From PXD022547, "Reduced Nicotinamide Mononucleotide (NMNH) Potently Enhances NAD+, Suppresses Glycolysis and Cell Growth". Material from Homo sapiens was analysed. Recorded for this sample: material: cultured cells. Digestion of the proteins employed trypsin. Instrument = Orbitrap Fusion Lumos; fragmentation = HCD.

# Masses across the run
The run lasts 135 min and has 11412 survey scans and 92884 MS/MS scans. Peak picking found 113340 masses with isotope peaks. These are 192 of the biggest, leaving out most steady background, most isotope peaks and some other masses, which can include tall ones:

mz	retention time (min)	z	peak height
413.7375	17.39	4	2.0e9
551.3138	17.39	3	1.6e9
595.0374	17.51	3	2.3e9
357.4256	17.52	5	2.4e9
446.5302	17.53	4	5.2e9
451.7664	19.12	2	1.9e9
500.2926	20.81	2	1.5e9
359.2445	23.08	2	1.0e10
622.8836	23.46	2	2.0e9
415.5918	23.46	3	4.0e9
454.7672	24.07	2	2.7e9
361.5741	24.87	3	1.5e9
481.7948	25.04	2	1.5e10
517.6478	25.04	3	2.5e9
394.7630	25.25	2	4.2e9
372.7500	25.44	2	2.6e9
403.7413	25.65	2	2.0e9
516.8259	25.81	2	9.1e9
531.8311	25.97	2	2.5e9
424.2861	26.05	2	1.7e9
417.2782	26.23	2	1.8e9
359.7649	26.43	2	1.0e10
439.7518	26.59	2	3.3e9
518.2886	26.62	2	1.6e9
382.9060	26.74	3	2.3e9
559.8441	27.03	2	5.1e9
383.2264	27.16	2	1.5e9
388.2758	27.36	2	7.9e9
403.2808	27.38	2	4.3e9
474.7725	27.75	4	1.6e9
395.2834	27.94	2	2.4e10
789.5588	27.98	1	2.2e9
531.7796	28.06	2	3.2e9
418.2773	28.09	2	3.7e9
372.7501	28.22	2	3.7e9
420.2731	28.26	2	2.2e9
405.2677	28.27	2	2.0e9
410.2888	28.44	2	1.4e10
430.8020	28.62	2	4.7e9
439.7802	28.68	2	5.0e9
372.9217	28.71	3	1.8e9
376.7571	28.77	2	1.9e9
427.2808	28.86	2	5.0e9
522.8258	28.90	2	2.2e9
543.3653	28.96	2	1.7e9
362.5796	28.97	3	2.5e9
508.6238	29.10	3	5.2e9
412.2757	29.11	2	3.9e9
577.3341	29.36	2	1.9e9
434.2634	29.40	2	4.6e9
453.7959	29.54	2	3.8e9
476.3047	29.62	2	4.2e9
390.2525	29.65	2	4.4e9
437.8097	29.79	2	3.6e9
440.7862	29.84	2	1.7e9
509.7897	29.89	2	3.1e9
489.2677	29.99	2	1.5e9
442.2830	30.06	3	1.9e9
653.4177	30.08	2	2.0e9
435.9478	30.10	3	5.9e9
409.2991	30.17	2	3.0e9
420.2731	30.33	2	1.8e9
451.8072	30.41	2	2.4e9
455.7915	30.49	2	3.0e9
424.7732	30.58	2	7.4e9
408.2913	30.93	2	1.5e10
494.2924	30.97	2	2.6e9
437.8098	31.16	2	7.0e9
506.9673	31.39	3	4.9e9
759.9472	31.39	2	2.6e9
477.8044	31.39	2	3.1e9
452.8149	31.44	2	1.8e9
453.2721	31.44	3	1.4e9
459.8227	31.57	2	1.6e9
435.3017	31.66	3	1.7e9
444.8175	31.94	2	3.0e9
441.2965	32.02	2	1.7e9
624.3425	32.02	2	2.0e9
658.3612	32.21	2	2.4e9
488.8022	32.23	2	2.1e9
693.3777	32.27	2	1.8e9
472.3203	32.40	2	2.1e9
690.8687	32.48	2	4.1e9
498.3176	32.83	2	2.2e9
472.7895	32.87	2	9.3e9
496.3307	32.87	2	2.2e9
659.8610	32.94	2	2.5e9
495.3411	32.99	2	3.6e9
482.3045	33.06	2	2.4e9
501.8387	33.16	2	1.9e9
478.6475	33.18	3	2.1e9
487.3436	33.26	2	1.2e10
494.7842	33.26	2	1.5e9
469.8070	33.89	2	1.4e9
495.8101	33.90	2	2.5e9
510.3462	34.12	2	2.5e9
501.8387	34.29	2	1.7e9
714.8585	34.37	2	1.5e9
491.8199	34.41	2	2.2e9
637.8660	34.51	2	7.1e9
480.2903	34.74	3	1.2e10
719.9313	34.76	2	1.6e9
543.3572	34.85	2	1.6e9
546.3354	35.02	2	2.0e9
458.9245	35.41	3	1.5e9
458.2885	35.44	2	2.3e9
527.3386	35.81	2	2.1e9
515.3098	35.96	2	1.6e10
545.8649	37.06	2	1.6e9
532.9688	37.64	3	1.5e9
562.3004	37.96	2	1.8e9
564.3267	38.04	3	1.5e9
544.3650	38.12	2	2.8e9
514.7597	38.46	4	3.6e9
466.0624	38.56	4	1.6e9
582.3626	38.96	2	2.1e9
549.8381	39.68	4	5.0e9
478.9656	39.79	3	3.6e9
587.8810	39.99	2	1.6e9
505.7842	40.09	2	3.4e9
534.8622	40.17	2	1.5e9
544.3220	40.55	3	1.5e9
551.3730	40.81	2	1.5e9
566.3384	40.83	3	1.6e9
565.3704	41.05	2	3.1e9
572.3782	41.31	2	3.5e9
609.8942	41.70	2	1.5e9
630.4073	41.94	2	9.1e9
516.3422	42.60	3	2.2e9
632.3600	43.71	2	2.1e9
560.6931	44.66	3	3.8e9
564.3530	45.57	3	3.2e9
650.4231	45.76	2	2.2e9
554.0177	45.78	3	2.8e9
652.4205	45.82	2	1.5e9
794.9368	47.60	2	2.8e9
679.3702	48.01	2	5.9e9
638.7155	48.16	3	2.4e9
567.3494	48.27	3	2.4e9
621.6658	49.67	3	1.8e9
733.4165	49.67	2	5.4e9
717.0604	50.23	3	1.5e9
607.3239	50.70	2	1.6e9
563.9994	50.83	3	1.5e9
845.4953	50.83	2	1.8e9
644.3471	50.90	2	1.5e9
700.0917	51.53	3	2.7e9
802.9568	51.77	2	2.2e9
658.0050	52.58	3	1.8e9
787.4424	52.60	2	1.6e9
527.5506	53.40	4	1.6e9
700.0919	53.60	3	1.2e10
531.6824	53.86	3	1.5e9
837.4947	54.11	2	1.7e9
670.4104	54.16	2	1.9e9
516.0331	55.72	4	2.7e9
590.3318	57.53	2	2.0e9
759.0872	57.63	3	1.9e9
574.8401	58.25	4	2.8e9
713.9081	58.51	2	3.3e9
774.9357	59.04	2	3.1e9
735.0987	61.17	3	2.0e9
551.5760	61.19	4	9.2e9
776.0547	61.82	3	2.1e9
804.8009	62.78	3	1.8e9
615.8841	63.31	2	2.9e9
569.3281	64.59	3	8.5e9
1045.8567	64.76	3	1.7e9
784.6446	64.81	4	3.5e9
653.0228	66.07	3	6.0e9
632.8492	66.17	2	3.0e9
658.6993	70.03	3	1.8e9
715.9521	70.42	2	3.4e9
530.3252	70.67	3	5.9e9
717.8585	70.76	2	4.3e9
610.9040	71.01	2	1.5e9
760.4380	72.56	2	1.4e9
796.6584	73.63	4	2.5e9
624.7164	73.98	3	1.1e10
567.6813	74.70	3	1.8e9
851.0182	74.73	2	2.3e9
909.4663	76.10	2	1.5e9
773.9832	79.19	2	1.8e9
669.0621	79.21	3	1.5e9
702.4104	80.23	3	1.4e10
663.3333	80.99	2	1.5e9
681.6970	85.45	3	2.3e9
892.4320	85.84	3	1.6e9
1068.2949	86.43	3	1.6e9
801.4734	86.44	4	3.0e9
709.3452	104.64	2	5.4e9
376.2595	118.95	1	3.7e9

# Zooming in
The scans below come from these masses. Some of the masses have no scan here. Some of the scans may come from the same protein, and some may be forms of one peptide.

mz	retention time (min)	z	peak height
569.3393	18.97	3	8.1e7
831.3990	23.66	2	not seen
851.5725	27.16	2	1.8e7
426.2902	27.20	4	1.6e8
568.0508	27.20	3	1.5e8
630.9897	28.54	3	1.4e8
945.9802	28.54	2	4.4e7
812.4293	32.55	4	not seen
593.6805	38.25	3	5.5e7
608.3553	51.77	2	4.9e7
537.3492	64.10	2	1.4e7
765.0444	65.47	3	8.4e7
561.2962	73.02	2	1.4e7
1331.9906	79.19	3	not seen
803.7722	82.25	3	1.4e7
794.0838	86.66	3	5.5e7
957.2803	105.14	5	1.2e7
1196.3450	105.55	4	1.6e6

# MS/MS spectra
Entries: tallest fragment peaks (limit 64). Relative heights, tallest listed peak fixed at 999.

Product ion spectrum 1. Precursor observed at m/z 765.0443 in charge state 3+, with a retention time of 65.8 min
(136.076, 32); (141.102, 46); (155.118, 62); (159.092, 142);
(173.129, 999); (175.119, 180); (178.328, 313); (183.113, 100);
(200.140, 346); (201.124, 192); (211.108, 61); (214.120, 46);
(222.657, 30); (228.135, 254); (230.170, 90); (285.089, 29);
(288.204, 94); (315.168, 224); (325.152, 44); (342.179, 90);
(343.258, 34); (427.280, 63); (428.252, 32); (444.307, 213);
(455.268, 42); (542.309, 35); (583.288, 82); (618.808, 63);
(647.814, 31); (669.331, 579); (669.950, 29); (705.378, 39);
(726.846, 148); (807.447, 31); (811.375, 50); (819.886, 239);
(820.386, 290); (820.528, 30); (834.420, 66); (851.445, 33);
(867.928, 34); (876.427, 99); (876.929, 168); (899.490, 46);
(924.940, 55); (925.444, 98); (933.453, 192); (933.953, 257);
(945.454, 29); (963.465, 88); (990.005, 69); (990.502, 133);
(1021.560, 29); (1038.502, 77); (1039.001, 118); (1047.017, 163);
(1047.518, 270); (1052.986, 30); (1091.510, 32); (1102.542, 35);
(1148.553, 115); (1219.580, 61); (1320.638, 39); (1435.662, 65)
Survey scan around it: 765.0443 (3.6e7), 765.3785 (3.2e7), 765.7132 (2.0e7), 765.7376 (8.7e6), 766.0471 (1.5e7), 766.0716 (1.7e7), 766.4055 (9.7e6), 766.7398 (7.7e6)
Candidate: unassigned

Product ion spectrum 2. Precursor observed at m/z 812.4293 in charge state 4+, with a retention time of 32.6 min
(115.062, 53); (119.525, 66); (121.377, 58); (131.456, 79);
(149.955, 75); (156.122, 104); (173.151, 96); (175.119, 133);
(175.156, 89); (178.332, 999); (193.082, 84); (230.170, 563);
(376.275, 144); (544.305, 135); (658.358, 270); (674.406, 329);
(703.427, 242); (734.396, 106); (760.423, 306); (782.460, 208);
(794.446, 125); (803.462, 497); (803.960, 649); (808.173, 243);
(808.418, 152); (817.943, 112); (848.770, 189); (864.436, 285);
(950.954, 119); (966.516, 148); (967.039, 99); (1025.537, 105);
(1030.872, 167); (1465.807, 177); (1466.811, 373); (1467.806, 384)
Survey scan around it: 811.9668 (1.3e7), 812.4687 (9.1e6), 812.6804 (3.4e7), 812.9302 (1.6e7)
Candidate: [TMT6plex]-ADAGK[TMT6plex]EGNNPAEN[Deamidated]GDAK[TMT6plex]TDQAQK[TMT6plex]
P(correct): 0.90
Other candidates: n/a
Protein: Non-histone chromosomal protein HMG-17 (HMGN2, P05204)
Matched peaks:
| m/z | ion |
|---|---|
| 230.170 | cleaved tag |
| 376.275 | y_1 |
| 544.305 | b_7^2 |
| 658.358 | b_9^2 |
| 674.406 | y_8^2 |
| 703.427 | y_4 |
| 760.423 | y_10^2 |
| 808.173 | parent-17^4 |
| 808.418 | parent-17^4 iso1 |
| 817.943 | y_11^2 |
| 848.770 | b_19^3 |
| 864.436 | b_13^2 |
| 966.516 | y_14^2 |
| 1465.807 | b_11-18 |

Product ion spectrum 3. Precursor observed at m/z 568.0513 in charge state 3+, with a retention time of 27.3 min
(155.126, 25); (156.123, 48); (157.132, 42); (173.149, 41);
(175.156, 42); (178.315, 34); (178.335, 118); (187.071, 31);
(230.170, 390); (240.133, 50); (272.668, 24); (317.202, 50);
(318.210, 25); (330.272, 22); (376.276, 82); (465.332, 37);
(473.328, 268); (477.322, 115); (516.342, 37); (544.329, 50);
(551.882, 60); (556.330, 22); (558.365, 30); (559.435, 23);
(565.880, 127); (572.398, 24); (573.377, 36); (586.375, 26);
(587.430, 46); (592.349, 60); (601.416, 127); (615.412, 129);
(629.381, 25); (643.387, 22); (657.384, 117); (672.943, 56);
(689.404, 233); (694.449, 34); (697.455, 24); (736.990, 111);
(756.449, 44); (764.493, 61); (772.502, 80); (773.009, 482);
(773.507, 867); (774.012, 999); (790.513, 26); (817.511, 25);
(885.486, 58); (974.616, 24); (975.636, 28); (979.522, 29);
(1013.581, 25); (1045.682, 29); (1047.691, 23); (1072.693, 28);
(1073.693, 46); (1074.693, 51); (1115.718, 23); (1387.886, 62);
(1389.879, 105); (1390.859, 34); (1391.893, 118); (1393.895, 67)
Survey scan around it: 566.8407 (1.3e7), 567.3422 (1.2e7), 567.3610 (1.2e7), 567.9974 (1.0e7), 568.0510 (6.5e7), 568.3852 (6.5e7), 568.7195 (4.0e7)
Candidate: [TMT6plex]-K[TMT6plex]GEK[TMT6plex]VPK[TMT6plex]
P(correct): 0.99
Other candidates: n/a
Protein: Non-histone chromosomal protein HMG-17 (HMGN2, P05204)
Matched peaks:
| m/z | ion |
|---|---|
| 230.170 | cleaved tag |
| 376.276 | y_1 |
| 465.332 | y_4^2 |
| 473.328 | y_2 |
| 544.329 | GEK[TMT6plex] internal |
| 558.365 | y_6^2 |
| 559.435 | a_1 |
| 565.880 | b_4^2 |
| 572.398 | y_3 |
| 586.375 | EK[TMT6plex]V internal |
| 587.430 | b_1 |
| 615.412 | b_5^2 |
| 1115.718 | y_6 |

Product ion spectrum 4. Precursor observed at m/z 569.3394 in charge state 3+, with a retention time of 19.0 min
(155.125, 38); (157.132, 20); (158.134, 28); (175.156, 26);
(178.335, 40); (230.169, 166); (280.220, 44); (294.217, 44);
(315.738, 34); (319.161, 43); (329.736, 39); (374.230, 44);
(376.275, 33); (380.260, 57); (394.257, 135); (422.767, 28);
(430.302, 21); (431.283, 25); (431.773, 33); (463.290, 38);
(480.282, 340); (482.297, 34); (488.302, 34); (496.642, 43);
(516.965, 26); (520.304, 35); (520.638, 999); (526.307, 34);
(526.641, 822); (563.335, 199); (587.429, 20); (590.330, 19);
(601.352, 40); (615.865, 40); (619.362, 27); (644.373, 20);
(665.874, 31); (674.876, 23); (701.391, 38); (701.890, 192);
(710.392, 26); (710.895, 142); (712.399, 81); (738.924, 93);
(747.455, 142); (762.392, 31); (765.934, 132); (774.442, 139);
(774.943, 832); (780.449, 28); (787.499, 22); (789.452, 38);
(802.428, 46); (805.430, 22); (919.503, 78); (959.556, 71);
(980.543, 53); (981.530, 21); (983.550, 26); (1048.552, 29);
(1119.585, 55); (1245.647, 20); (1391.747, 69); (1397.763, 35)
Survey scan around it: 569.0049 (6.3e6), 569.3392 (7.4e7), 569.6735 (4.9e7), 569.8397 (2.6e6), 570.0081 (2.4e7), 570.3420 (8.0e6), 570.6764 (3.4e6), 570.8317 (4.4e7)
Candidate: unknown

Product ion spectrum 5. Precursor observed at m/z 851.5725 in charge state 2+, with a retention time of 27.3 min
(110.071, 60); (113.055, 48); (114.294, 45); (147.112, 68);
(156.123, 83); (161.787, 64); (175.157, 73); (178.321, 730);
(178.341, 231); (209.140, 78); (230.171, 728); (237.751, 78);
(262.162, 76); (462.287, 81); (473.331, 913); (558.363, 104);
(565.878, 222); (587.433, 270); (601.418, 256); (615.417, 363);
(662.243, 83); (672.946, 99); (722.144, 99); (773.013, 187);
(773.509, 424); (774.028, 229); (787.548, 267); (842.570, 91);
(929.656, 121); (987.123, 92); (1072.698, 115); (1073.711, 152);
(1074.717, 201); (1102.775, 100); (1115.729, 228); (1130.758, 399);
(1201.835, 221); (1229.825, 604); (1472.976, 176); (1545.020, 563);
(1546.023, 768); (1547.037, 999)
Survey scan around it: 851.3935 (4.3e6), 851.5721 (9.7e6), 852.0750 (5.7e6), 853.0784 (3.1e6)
The same neutral mass as scan 3, at another charge and at about the same time. Shared peaks include scan 3's b_1, b_4^2, b_5^2, y_2, y_6 and y_6^2.
Candidate: [TMT6plex]-K[TMT6plex]GEK[TMT6plex]VPK[TMT6plex]
P(correct): 0.80
Other candidates: another sequence or form - 0.20
Protein: Non-histone chromosomal protein HMG-17 (HMGN2, P05204), if the peptide is right
Matched peaks:
| m/z | ion |
|---|---|
| 230.171 | cleaved tag |
| 473.331 | y_2 |
| 558.363 | y_6^2 |
| 565.878 | b_4^2 |
| 587.433 | b_1 |
| 615.417 | b_5^2 |
| 773.509 | b_3 |
| 842.570 | parent-18^2 |
| 929.656 | y_4 |
| 1115.729 | y_6 |
| 1130.758 | b_4 |
| 1201.835 | a_5 |
| 1229.825 | b_5 |

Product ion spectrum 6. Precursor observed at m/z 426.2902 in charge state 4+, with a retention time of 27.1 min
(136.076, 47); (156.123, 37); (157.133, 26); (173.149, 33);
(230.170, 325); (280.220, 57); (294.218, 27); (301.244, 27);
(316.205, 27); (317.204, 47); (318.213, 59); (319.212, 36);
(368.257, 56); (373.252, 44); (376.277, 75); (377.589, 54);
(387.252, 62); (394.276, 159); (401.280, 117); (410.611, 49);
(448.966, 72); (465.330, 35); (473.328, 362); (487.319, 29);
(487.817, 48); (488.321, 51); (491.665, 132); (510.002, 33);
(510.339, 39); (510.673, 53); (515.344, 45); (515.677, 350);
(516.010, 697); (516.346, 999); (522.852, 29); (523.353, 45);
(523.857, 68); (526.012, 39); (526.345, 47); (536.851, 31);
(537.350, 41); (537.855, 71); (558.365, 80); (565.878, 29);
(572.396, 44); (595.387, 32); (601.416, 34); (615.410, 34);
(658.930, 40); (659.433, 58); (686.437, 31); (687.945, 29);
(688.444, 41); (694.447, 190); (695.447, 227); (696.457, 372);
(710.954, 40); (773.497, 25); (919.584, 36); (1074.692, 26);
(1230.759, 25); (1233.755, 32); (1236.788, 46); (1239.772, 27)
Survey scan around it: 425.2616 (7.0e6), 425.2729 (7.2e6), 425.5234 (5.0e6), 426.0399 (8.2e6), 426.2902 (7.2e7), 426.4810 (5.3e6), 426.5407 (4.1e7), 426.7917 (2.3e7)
Same neutral mass as scan 3, at another charge and at about the same time. The peaks in common include that scan's b_4^2, b_5^2, y_1, y_2, y_3, y_4^2 and y_6^2.
Candidate: [TMT6plex]-K[TMT6plex]GEK[TMT6plex]VPK[TMT6plex]
P(correct): 0.90
Other candidates: n/a
Protein: Non-histone chromosomal protein HMG-17 (HMGN2, P05204)
Matched peaks:
| m/z | ion |
|---|---|
| 230.170 | cleaved tag |
| 294.218 | b_1^2 |
| 376.277 | y_1 |
| 377.589 | b_4^3 |
| 387.252 | b_3^2 |
| 410.611 | b_5^3 |
| 465.330 | y_4^2 |
| 473.328 | y_2 |
| 558.365 | y_6^2 |
| 565.878 | b_4^2 |
| 572.396 | y_3 |
| 615.410 | b_5^2 |
| 773.497 | b_3 |

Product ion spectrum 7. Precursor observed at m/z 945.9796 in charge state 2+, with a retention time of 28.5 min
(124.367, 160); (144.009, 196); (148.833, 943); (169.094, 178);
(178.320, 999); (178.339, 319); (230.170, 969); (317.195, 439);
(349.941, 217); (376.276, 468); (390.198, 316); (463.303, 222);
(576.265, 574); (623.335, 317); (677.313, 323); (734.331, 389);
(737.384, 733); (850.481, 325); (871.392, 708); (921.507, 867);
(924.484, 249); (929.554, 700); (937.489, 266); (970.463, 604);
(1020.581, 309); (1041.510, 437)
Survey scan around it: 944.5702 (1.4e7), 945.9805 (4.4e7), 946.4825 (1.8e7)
Candidate: [TMT6plex]-C[Carbamidomethyl]GETGHVAINC[Carbamidomethyl]SK[TMT6plex]
P(correct): 0.99
Other candidates: n/a
Protein: CCHC-type zinc finger nucleic acid binding protein (CNBP, P62633)
Matched peaks:
| m/z | ion |
|---|---|
| 230.170 | cleaved tag |
| 376.276 | y_1 |
| 390.198 | b_1 |
| 463.303 | y_2 |
| 576.265 | b_3 |
| 623.335 | y_3 |
| 677.313 | b_4 |
| 734.331 | b_5 |
| 737.384 | y_4 |
| 850.481 | y_5 |
| 871.392 | b_6 |
| 921.507 | y_6 |
| 970.463 | b_7 |
| 1020.581 | y_7 |
| 1041.510 | b_8 |

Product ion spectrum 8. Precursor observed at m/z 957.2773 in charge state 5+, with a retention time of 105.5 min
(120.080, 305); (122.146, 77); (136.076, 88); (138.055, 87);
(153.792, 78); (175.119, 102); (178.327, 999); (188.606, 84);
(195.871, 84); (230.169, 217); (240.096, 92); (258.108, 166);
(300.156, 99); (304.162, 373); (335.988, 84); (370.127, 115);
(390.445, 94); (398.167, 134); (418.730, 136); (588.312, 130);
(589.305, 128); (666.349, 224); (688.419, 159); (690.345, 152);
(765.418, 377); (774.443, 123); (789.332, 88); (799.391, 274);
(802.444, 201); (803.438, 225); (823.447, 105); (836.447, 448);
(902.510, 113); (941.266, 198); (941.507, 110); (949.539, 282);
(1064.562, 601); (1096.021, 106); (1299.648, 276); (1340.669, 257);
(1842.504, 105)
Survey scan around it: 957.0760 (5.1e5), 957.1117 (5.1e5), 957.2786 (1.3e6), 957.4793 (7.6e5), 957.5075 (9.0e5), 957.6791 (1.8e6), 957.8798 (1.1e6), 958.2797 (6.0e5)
Candidate: [TMT6plex]-LC[Carbamidomethyl]YVALDFENEM[Oxidation]ATAASSSSLEK[TMT6plex]SYELPDGQVITIGNER
P(correct): 0.90
Other candidates: n/a
Protein: Actin, alpha skeletal muscle (ACTA1, P68133) (or a close relative)
Matched peaks:
| m/z | ion |
|---|---|
| 120.080 | immonium F |
| 136.076 | immonium Y |
| 175.119 | y_1 |
| 230.169 | cleaved tag |
| 300.156 | ALD internal |
| 304.162 | y_2 |
| 398.167 | PDGQ internal |
| 588.312 | y_5 |
| 666.349 | b_3 |
| 765.418 | b_4 |
| 802.444 | y_7 |
| 836.447 | b_5 |
| 949.539 | b_6 |
| 1064.562 | b_7 |
| 1340.669 | b_9 |

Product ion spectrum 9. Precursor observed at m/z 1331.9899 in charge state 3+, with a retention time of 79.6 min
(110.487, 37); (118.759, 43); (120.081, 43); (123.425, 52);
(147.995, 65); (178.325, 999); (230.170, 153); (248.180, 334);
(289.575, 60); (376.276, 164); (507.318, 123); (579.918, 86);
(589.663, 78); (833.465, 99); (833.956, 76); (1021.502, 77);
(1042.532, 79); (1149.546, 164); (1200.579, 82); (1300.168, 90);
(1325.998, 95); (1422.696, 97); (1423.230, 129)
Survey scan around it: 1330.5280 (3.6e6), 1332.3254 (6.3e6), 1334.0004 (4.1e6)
Candidate: none found

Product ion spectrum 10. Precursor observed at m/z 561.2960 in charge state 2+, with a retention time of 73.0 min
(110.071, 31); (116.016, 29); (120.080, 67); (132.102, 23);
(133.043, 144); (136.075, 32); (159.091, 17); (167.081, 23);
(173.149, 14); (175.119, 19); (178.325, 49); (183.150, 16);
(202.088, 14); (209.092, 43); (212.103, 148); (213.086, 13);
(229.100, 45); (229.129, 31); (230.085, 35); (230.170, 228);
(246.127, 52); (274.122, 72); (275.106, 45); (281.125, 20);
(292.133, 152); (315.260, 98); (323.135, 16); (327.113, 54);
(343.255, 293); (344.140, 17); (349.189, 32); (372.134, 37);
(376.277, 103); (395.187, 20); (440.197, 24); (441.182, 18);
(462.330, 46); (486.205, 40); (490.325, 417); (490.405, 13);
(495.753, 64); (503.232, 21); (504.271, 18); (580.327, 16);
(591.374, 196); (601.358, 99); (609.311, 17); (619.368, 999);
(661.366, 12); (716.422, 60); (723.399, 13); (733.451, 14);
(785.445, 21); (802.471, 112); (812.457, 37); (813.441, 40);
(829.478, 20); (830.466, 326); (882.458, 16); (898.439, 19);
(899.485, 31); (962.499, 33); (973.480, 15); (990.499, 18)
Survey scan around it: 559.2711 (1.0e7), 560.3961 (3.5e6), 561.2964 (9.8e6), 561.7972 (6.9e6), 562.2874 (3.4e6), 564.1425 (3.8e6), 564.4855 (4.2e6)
Candidate: [TMT6plex]-IFEPNC[Carbamidomethyl]L
P(correct): 0.99
Other candidates: n/a
Protein: Glutathione S-transferase Mu 4 (GSTM4, Q03013)
Matched peaks:
| m/z | ion |
|---|---|
| 120.080 | immonium F |
| 132.102 | y_1 |
| 133.043 | immonium C(cam) |
| 212.103 | PN internal |
| 230.170 | cleaved tag |
| 274.122 | y_2-18 |
| 292.133 | y_2 |
| 315.260 | a_1 |
| 343.255 | b_1 |
| 372.134 | PNC[Carbamidomethyl] internal |
| 462.330 | a_2 |
| 486.205 | y_4-17 |
| 490.325 | b_2 |
| 503.232 | y_4 |
| 591.374 | a_3 |
| 601.358 | b_3-18 |
| 619.368 | b_3 |
| 716.422 | b_4 |
| 802.471 | a_5 |
| 812.457 | b_5-18 |
| 813.441 | b_5-17 |
| 830.466 | b_5 |
| 962.499 | a_6 |
| 973.480 | b_6-17 |
| 990.499 | b_6 |

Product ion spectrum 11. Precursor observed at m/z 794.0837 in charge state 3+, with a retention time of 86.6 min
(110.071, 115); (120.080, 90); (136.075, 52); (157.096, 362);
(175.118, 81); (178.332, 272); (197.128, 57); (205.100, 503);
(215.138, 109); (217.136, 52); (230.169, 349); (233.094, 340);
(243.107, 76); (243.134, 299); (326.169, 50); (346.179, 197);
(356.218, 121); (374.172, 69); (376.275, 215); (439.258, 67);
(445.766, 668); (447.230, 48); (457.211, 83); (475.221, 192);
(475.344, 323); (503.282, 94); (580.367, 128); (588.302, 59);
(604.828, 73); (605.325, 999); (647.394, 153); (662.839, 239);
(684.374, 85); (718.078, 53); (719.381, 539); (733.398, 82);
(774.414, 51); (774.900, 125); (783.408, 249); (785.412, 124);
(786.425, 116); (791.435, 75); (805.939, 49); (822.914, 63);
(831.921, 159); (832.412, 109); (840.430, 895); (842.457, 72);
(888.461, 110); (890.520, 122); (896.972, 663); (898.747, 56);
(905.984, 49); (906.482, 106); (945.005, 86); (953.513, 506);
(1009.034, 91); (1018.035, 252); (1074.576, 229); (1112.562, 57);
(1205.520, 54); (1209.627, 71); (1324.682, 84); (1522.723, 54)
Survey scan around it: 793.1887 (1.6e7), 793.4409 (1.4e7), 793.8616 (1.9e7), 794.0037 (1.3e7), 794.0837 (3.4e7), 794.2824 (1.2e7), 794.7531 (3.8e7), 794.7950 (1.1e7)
Candidate: no peptide assigned

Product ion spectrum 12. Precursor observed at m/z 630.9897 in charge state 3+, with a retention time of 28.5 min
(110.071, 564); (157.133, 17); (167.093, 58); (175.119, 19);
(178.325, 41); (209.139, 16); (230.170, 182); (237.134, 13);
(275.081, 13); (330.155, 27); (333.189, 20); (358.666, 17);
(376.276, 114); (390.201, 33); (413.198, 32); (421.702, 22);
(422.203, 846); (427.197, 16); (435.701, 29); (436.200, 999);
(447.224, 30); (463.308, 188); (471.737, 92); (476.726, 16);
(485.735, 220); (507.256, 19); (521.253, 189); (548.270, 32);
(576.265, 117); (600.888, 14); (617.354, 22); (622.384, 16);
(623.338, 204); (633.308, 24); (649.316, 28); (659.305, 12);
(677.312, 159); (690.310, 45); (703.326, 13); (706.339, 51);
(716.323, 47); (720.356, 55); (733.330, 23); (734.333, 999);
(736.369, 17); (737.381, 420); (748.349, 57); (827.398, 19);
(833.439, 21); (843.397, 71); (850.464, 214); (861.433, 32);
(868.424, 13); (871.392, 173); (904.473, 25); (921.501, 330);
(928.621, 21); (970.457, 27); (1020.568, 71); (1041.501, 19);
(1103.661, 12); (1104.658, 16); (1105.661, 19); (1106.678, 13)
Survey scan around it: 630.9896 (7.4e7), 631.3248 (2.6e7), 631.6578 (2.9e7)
The same neutral mass as scan 7, in a different charge state and at about the same time. Shared peaks include scan 7's b_8, y_1, y_2, y_3, y_4, y_5, y_6 and y_7.
Candidate: [TMT6plex]-C[Carbamidomethyl]GETGHVAINC[Carbamidomethyl]SK[TMT6plex]
P(correct): 0.99
Other candidates: n/a
Protein: CCHC-type zinc finger nucleic acid binding protein (CNBP, P62633)
Matched peaks:
| m/z | ion |
|---|---|
| 110.071 | immonium H |
| 209.139 | HV-28 internal |
| 230.170 | cleaved tag |
| 237.134 | HV internal |
| 275.081 | NC[Carbamidomethyl] internal |
| 376.276 | y_1 |
| 390.201 | b_1 |
| 427.197 | b_6-18^2 |
| 436.200 | b_6^2 |
| 447.224 | b_2 |
| 463.308 | y_2 |
| 476.726 | b_7-18^2 |
| 485.735 | b_7^2 |
| 521.253 | b_8^2 |
| 548.270 | a_3 |
| 576.265 | b_3 |
| 623.338 | y_3 |
| 649.316 | a_4 |
| 659.305 | b_4-18 |
| 677.312 | b_4 |
| 706.339 | a_5 |
| 716.323 | b_5-18 |
| 720.356 | y_4-17 |
| 734.333 | b_5 |
| 737.381 | y_4 |
| 833.439 | y_5-17 |
| 843.397 | a_6 |
| 850.464 | y_5 |
| 871.392 | b_6 |
| 904.473 | y_6-17 |
| 921.501 | y_6 |
| 970.457 | b_7 |
| 1020.568 | y_7 |
| 1041.501 | b_8 |

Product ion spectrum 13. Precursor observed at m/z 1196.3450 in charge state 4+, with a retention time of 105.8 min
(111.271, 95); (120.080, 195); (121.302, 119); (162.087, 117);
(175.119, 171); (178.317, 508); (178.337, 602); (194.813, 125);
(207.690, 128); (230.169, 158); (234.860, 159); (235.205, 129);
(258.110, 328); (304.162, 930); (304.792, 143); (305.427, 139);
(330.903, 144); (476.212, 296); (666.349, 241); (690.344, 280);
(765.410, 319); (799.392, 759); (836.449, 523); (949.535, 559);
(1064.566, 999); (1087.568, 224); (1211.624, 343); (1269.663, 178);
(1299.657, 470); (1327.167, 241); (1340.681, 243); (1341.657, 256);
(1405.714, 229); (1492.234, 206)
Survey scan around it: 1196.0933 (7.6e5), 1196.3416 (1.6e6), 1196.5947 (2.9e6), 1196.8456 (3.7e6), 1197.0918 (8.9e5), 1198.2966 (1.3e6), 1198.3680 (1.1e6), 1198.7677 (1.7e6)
The same neutral mass as scan 8, in a different charge state and at about the same time. The peaks in common include scan 8's b_3, b_4, b_5, b_6, b_7, b_9, y_1 and y_2.
Candidate: [TMT6plex]-LC[Carbamidomethyl]YVALDFENEM[Oxidation]ATAASSSSLEK[TMT6plex]SYELPDGQVITIGNER
P(correct): 0.60
Other candidates: another sequence or form - 0.40
Protein: Actin, alpha skeletal muscle (ACTA1, P68133) (or a close relative), if the peptide is right
Matched peaks:
| m/z | ion |
|---|---|
| 120.080 | immonium F |
| 175.119 | y_1 |
| 230.169 | cleaved tag |
| 304.162 | y_2 |
| 666.349 | b_3 |
| 765.410 | b_4 |
| 836.449 | b_5 |
| 949.535 | b_6 |
| 1064.566 | b_7 |
| 1211.624 | b_8 |
| 1340.681 | b_9 |

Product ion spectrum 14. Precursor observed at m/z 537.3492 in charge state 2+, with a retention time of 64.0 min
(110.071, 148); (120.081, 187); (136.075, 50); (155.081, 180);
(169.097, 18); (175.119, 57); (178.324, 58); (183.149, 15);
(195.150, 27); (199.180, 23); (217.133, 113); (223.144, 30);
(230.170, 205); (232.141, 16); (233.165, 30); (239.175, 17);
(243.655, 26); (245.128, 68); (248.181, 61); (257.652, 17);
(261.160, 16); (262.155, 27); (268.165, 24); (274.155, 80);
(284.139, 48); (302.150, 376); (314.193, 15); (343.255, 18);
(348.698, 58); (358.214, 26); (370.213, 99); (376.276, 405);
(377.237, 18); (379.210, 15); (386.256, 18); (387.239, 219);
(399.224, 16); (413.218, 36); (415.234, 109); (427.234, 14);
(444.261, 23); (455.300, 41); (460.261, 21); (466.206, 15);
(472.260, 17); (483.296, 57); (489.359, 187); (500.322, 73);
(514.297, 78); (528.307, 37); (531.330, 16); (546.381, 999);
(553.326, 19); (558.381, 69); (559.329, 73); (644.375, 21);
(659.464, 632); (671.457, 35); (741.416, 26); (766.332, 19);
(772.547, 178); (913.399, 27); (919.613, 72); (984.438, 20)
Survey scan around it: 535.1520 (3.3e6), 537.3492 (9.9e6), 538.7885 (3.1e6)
Candidate: none found

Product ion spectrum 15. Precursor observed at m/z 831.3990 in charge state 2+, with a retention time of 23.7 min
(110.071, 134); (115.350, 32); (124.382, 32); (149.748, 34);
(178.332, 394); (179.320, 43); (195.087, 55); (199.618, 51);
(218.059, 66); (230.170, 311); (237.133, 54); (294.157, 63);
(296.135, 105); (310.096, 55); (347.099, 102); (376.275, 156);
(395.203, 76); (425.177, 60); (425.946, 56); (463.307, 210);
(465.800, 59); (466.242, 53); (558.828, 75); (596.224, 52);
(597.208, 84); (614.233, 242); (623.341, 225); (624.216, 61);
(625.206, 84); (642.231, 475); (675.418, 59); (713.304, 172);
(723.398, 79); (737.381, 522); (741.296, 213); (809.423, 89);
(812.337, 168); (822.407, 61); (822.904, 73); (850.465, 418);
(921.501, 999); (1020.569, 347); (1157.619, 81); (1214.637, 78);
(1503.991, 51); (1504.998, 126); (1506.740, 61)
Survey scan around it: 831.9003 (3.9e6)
Against scan 7, this peptide measures about 229.16 Da lighter. The peaks in common include that scan's y_1, y_2, y_3, y_4, y_5, y_6 and y_7. Shifted by that mass: that scan's b_3 to 347.099, b_6 to 642.231, b_7 to 741.296, b_8 to 812.337.
Candidate: C[Carbamidomethyl]GETGHVAINC[Carbamidomethyl]SK[TMT6plex]
P(correct): 0.99
Other candidates: n/a
Protein: CCHC-type zinc finger nucleic acid binding protein (CNBP, P62633)
Matched peaks:
| m/z | ion |
|---|---|
| 110.071 | immonium H |
| 195.087 | GH internal |
| 218.059 | b_2 |
| 230.170 | cleaved tag |
| 237.133 | HV internal |
| 294.157 | GHV internal |
| 296.135 | TGH internal |
| 347.099 | b_3 |
| 376.275 | y_1 |
| 395.203 | TGHV internal |
| 425.177 | ETGH internal |
| 463.307 | y_2 |
| 614.233 | a_6 |
| 623.341 | y_3 |
| 624.216 | b_6-18 |
| 642.231 | b_6 |
| 713.304 | a_7 |
| 737.381 | y_4 |
| 741.296 | b_7 |
| 812.337 | b_8 |
| 850.465 | y_5 |
| 921.501 | y_6 |
| 1020.569 | y_7 |
| 1157.619 | y_8 |
| 1214.637 | y_9 |

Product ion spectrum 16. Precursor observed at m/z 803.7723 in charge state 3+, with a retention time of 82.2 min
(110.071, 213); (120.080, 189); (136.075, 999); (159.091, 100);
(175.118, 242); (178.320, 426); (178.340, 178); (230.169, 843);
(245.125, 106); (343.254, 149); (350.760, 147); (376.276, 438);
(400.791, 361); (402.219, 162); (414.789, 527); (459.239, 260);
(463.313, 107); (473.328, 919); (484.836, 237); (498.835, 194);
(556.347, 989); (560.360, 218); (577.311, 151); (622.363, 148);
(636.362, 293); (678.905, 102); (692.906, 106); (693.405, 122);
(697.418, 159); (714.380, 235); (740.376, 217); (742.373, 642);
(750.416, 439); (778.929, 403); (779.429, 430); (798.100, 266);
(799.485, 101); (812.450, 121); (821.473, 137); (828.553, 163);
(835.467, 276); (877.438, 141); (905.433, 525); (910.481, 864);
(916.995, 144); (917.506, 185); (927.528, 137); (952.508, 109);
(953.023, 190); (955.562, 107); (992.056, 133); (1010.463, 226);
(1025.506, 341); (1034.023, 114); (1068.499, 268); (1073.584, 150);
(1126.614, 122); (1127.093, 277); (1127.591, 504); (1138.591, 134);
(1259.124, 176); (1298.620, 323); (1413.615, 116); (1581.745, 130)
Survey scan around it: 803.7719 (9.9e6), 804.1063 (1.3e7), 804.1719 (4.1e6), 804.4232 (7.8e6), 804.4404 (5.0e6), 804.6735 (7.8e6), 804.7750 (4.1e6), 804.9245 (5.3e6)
Candidate: [TMT6plex]-LK[TMT6plex]QPADC[Carbamidomethyl]LDGLYALMSR
P(correct): 0.99
Other candidates: n/a
Protein: Tyrosine-protein kinase receptor UFO (AXL, P30530)
Matched peaks:
| m/z | ion |
|---|---|
| 136.075 | immonium Y |
| 175.118 | y_1 |
| 230.169 | cleaved tag |
| 245.125 | y_2-17 |
| 343.254 | b_1 |
| 350.760 | b_2^2 |
| 414.789 | b_3^2 |
| 463.313 | b_4^2 |
| 498.835 | b_5^2 |
| 556.347 | b_6^2 |
| 577.311 | y_5 |
| 636.362 | b_7^2 |
| 692.906 | b_8^2 |
| 693.405 | b_8^2 iso1 |
| 740.376 | y_6 |
| 750.416 | b_9^2 |
| 778.929 | b_10^2 |
| 779.429 | b_10^2 iso1 |
| 798.100 | parent-17^3 |
| 835.467 | b_11^2 |
| 910.481 | y_8 |
| 916.995 | b_12^2 |
| 952.508 | b_13^2 |
| 1025.506 | y_9 |
| 1034.023 | y_16^2 |
| 1138.591 | y_10 |
| 1298.620 | y_11 |
| 1581.745 | y_14 |
Likely also present: [TMT6plex]-GDGPWYYYETIDK[TMT6plex]ELIDHSPK[TMT6plex], 4+, precursor 804.17. Ions: y_1 376.276, b_2 402.219, b_3 459.239, y_2 473.328, y_3 560.360, y_4 697.418, b_5 742.373, y_5 812.450, b_6 905.433, b_7 1068.499

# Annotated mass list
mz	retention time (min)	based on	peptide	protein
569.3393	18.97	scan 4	unknown	-
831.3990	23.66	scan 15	C[Carbamidomethyl]GETGHVAINC[Carbamidomethyl]SK[TMT6plex]	CNBP
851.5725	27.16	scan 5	[TMT6plex]-K[TMT6plex]GEK[TMT6plex]VPK[TMT6plex] (uncertain)	HMGN2, if the peptide is right
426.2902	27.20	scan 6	[TMT6plex]-K[TMT6plex]GEK[TMT6plex]VPK[TMT6plex]	HMGN2
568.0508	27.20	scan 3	[TMT6plex]-K[TMT6plex]GEK[TMT6plex]VPK[TMT6plex]	HMGN2
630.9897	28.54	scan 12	[TMT6plex]-C[Carbamidomethyl]GETGHVAINC[Carbamidomethyl]SK[TMT6plex]	CNBP
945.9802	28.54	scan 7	[TMT6plex]-C[Carbamidomethyl]GETGHVAINC[Carbamidomethyl]SK[TMT6plex]	CNBP
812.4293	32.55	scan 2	[TMT6plex]-ADAGK[TMT6plex]EGNNPAEN[Deamidated]GDAK[TMT6plex]TDQAQK[TMT6plex]	HMGN2
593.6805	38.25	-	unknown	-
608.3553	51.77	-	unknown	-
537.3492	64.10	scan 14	unknown	-
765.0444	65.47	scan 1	unknown	-
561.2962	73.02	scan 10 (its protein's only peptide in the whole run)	[TMT6plex]-IFEPNC[Carbamidomethyl]L	GSTM4 (rests on one peptide)
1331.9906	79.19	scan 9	unknown	-
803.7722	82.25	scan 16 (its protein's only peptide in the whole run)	[TMT6plex]-LK[TMT6plex]QPADC[Carbamidomethyl]LDGLYALMSR	AXL (rests on one peptide)
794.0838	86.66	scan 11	unknown	-
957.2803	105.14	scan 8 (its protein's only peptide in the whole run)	[TMT6plex]-LC[Carbamidomethyl]YVALDFENEM[Oxidation]ATAASSSSLEK[TMT6plex]SYELPDGQVITIGNER	ACTA1 (or a close relative) (rests on one peptide)
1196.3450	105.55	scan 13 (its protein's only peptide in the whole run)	[TMT6plex]-LC[Carbamidomethyl]YVALDFENEM[Oxidation]ATAASSSSLEK[TMT6plex]SYELPDGQVITIGNER (uncertain)	ACTA1 (or a close relative), if the peptide is right (rests on one peptide)

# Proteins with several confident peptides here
- Scans 2, 3 and 6: 2 peptides of Non-histone chromosomal protein HMG-17 (HMGN2, P05204). These scans cover residues 48-54 and 60-82 of its 90 residues. Scan 5 may belong here too.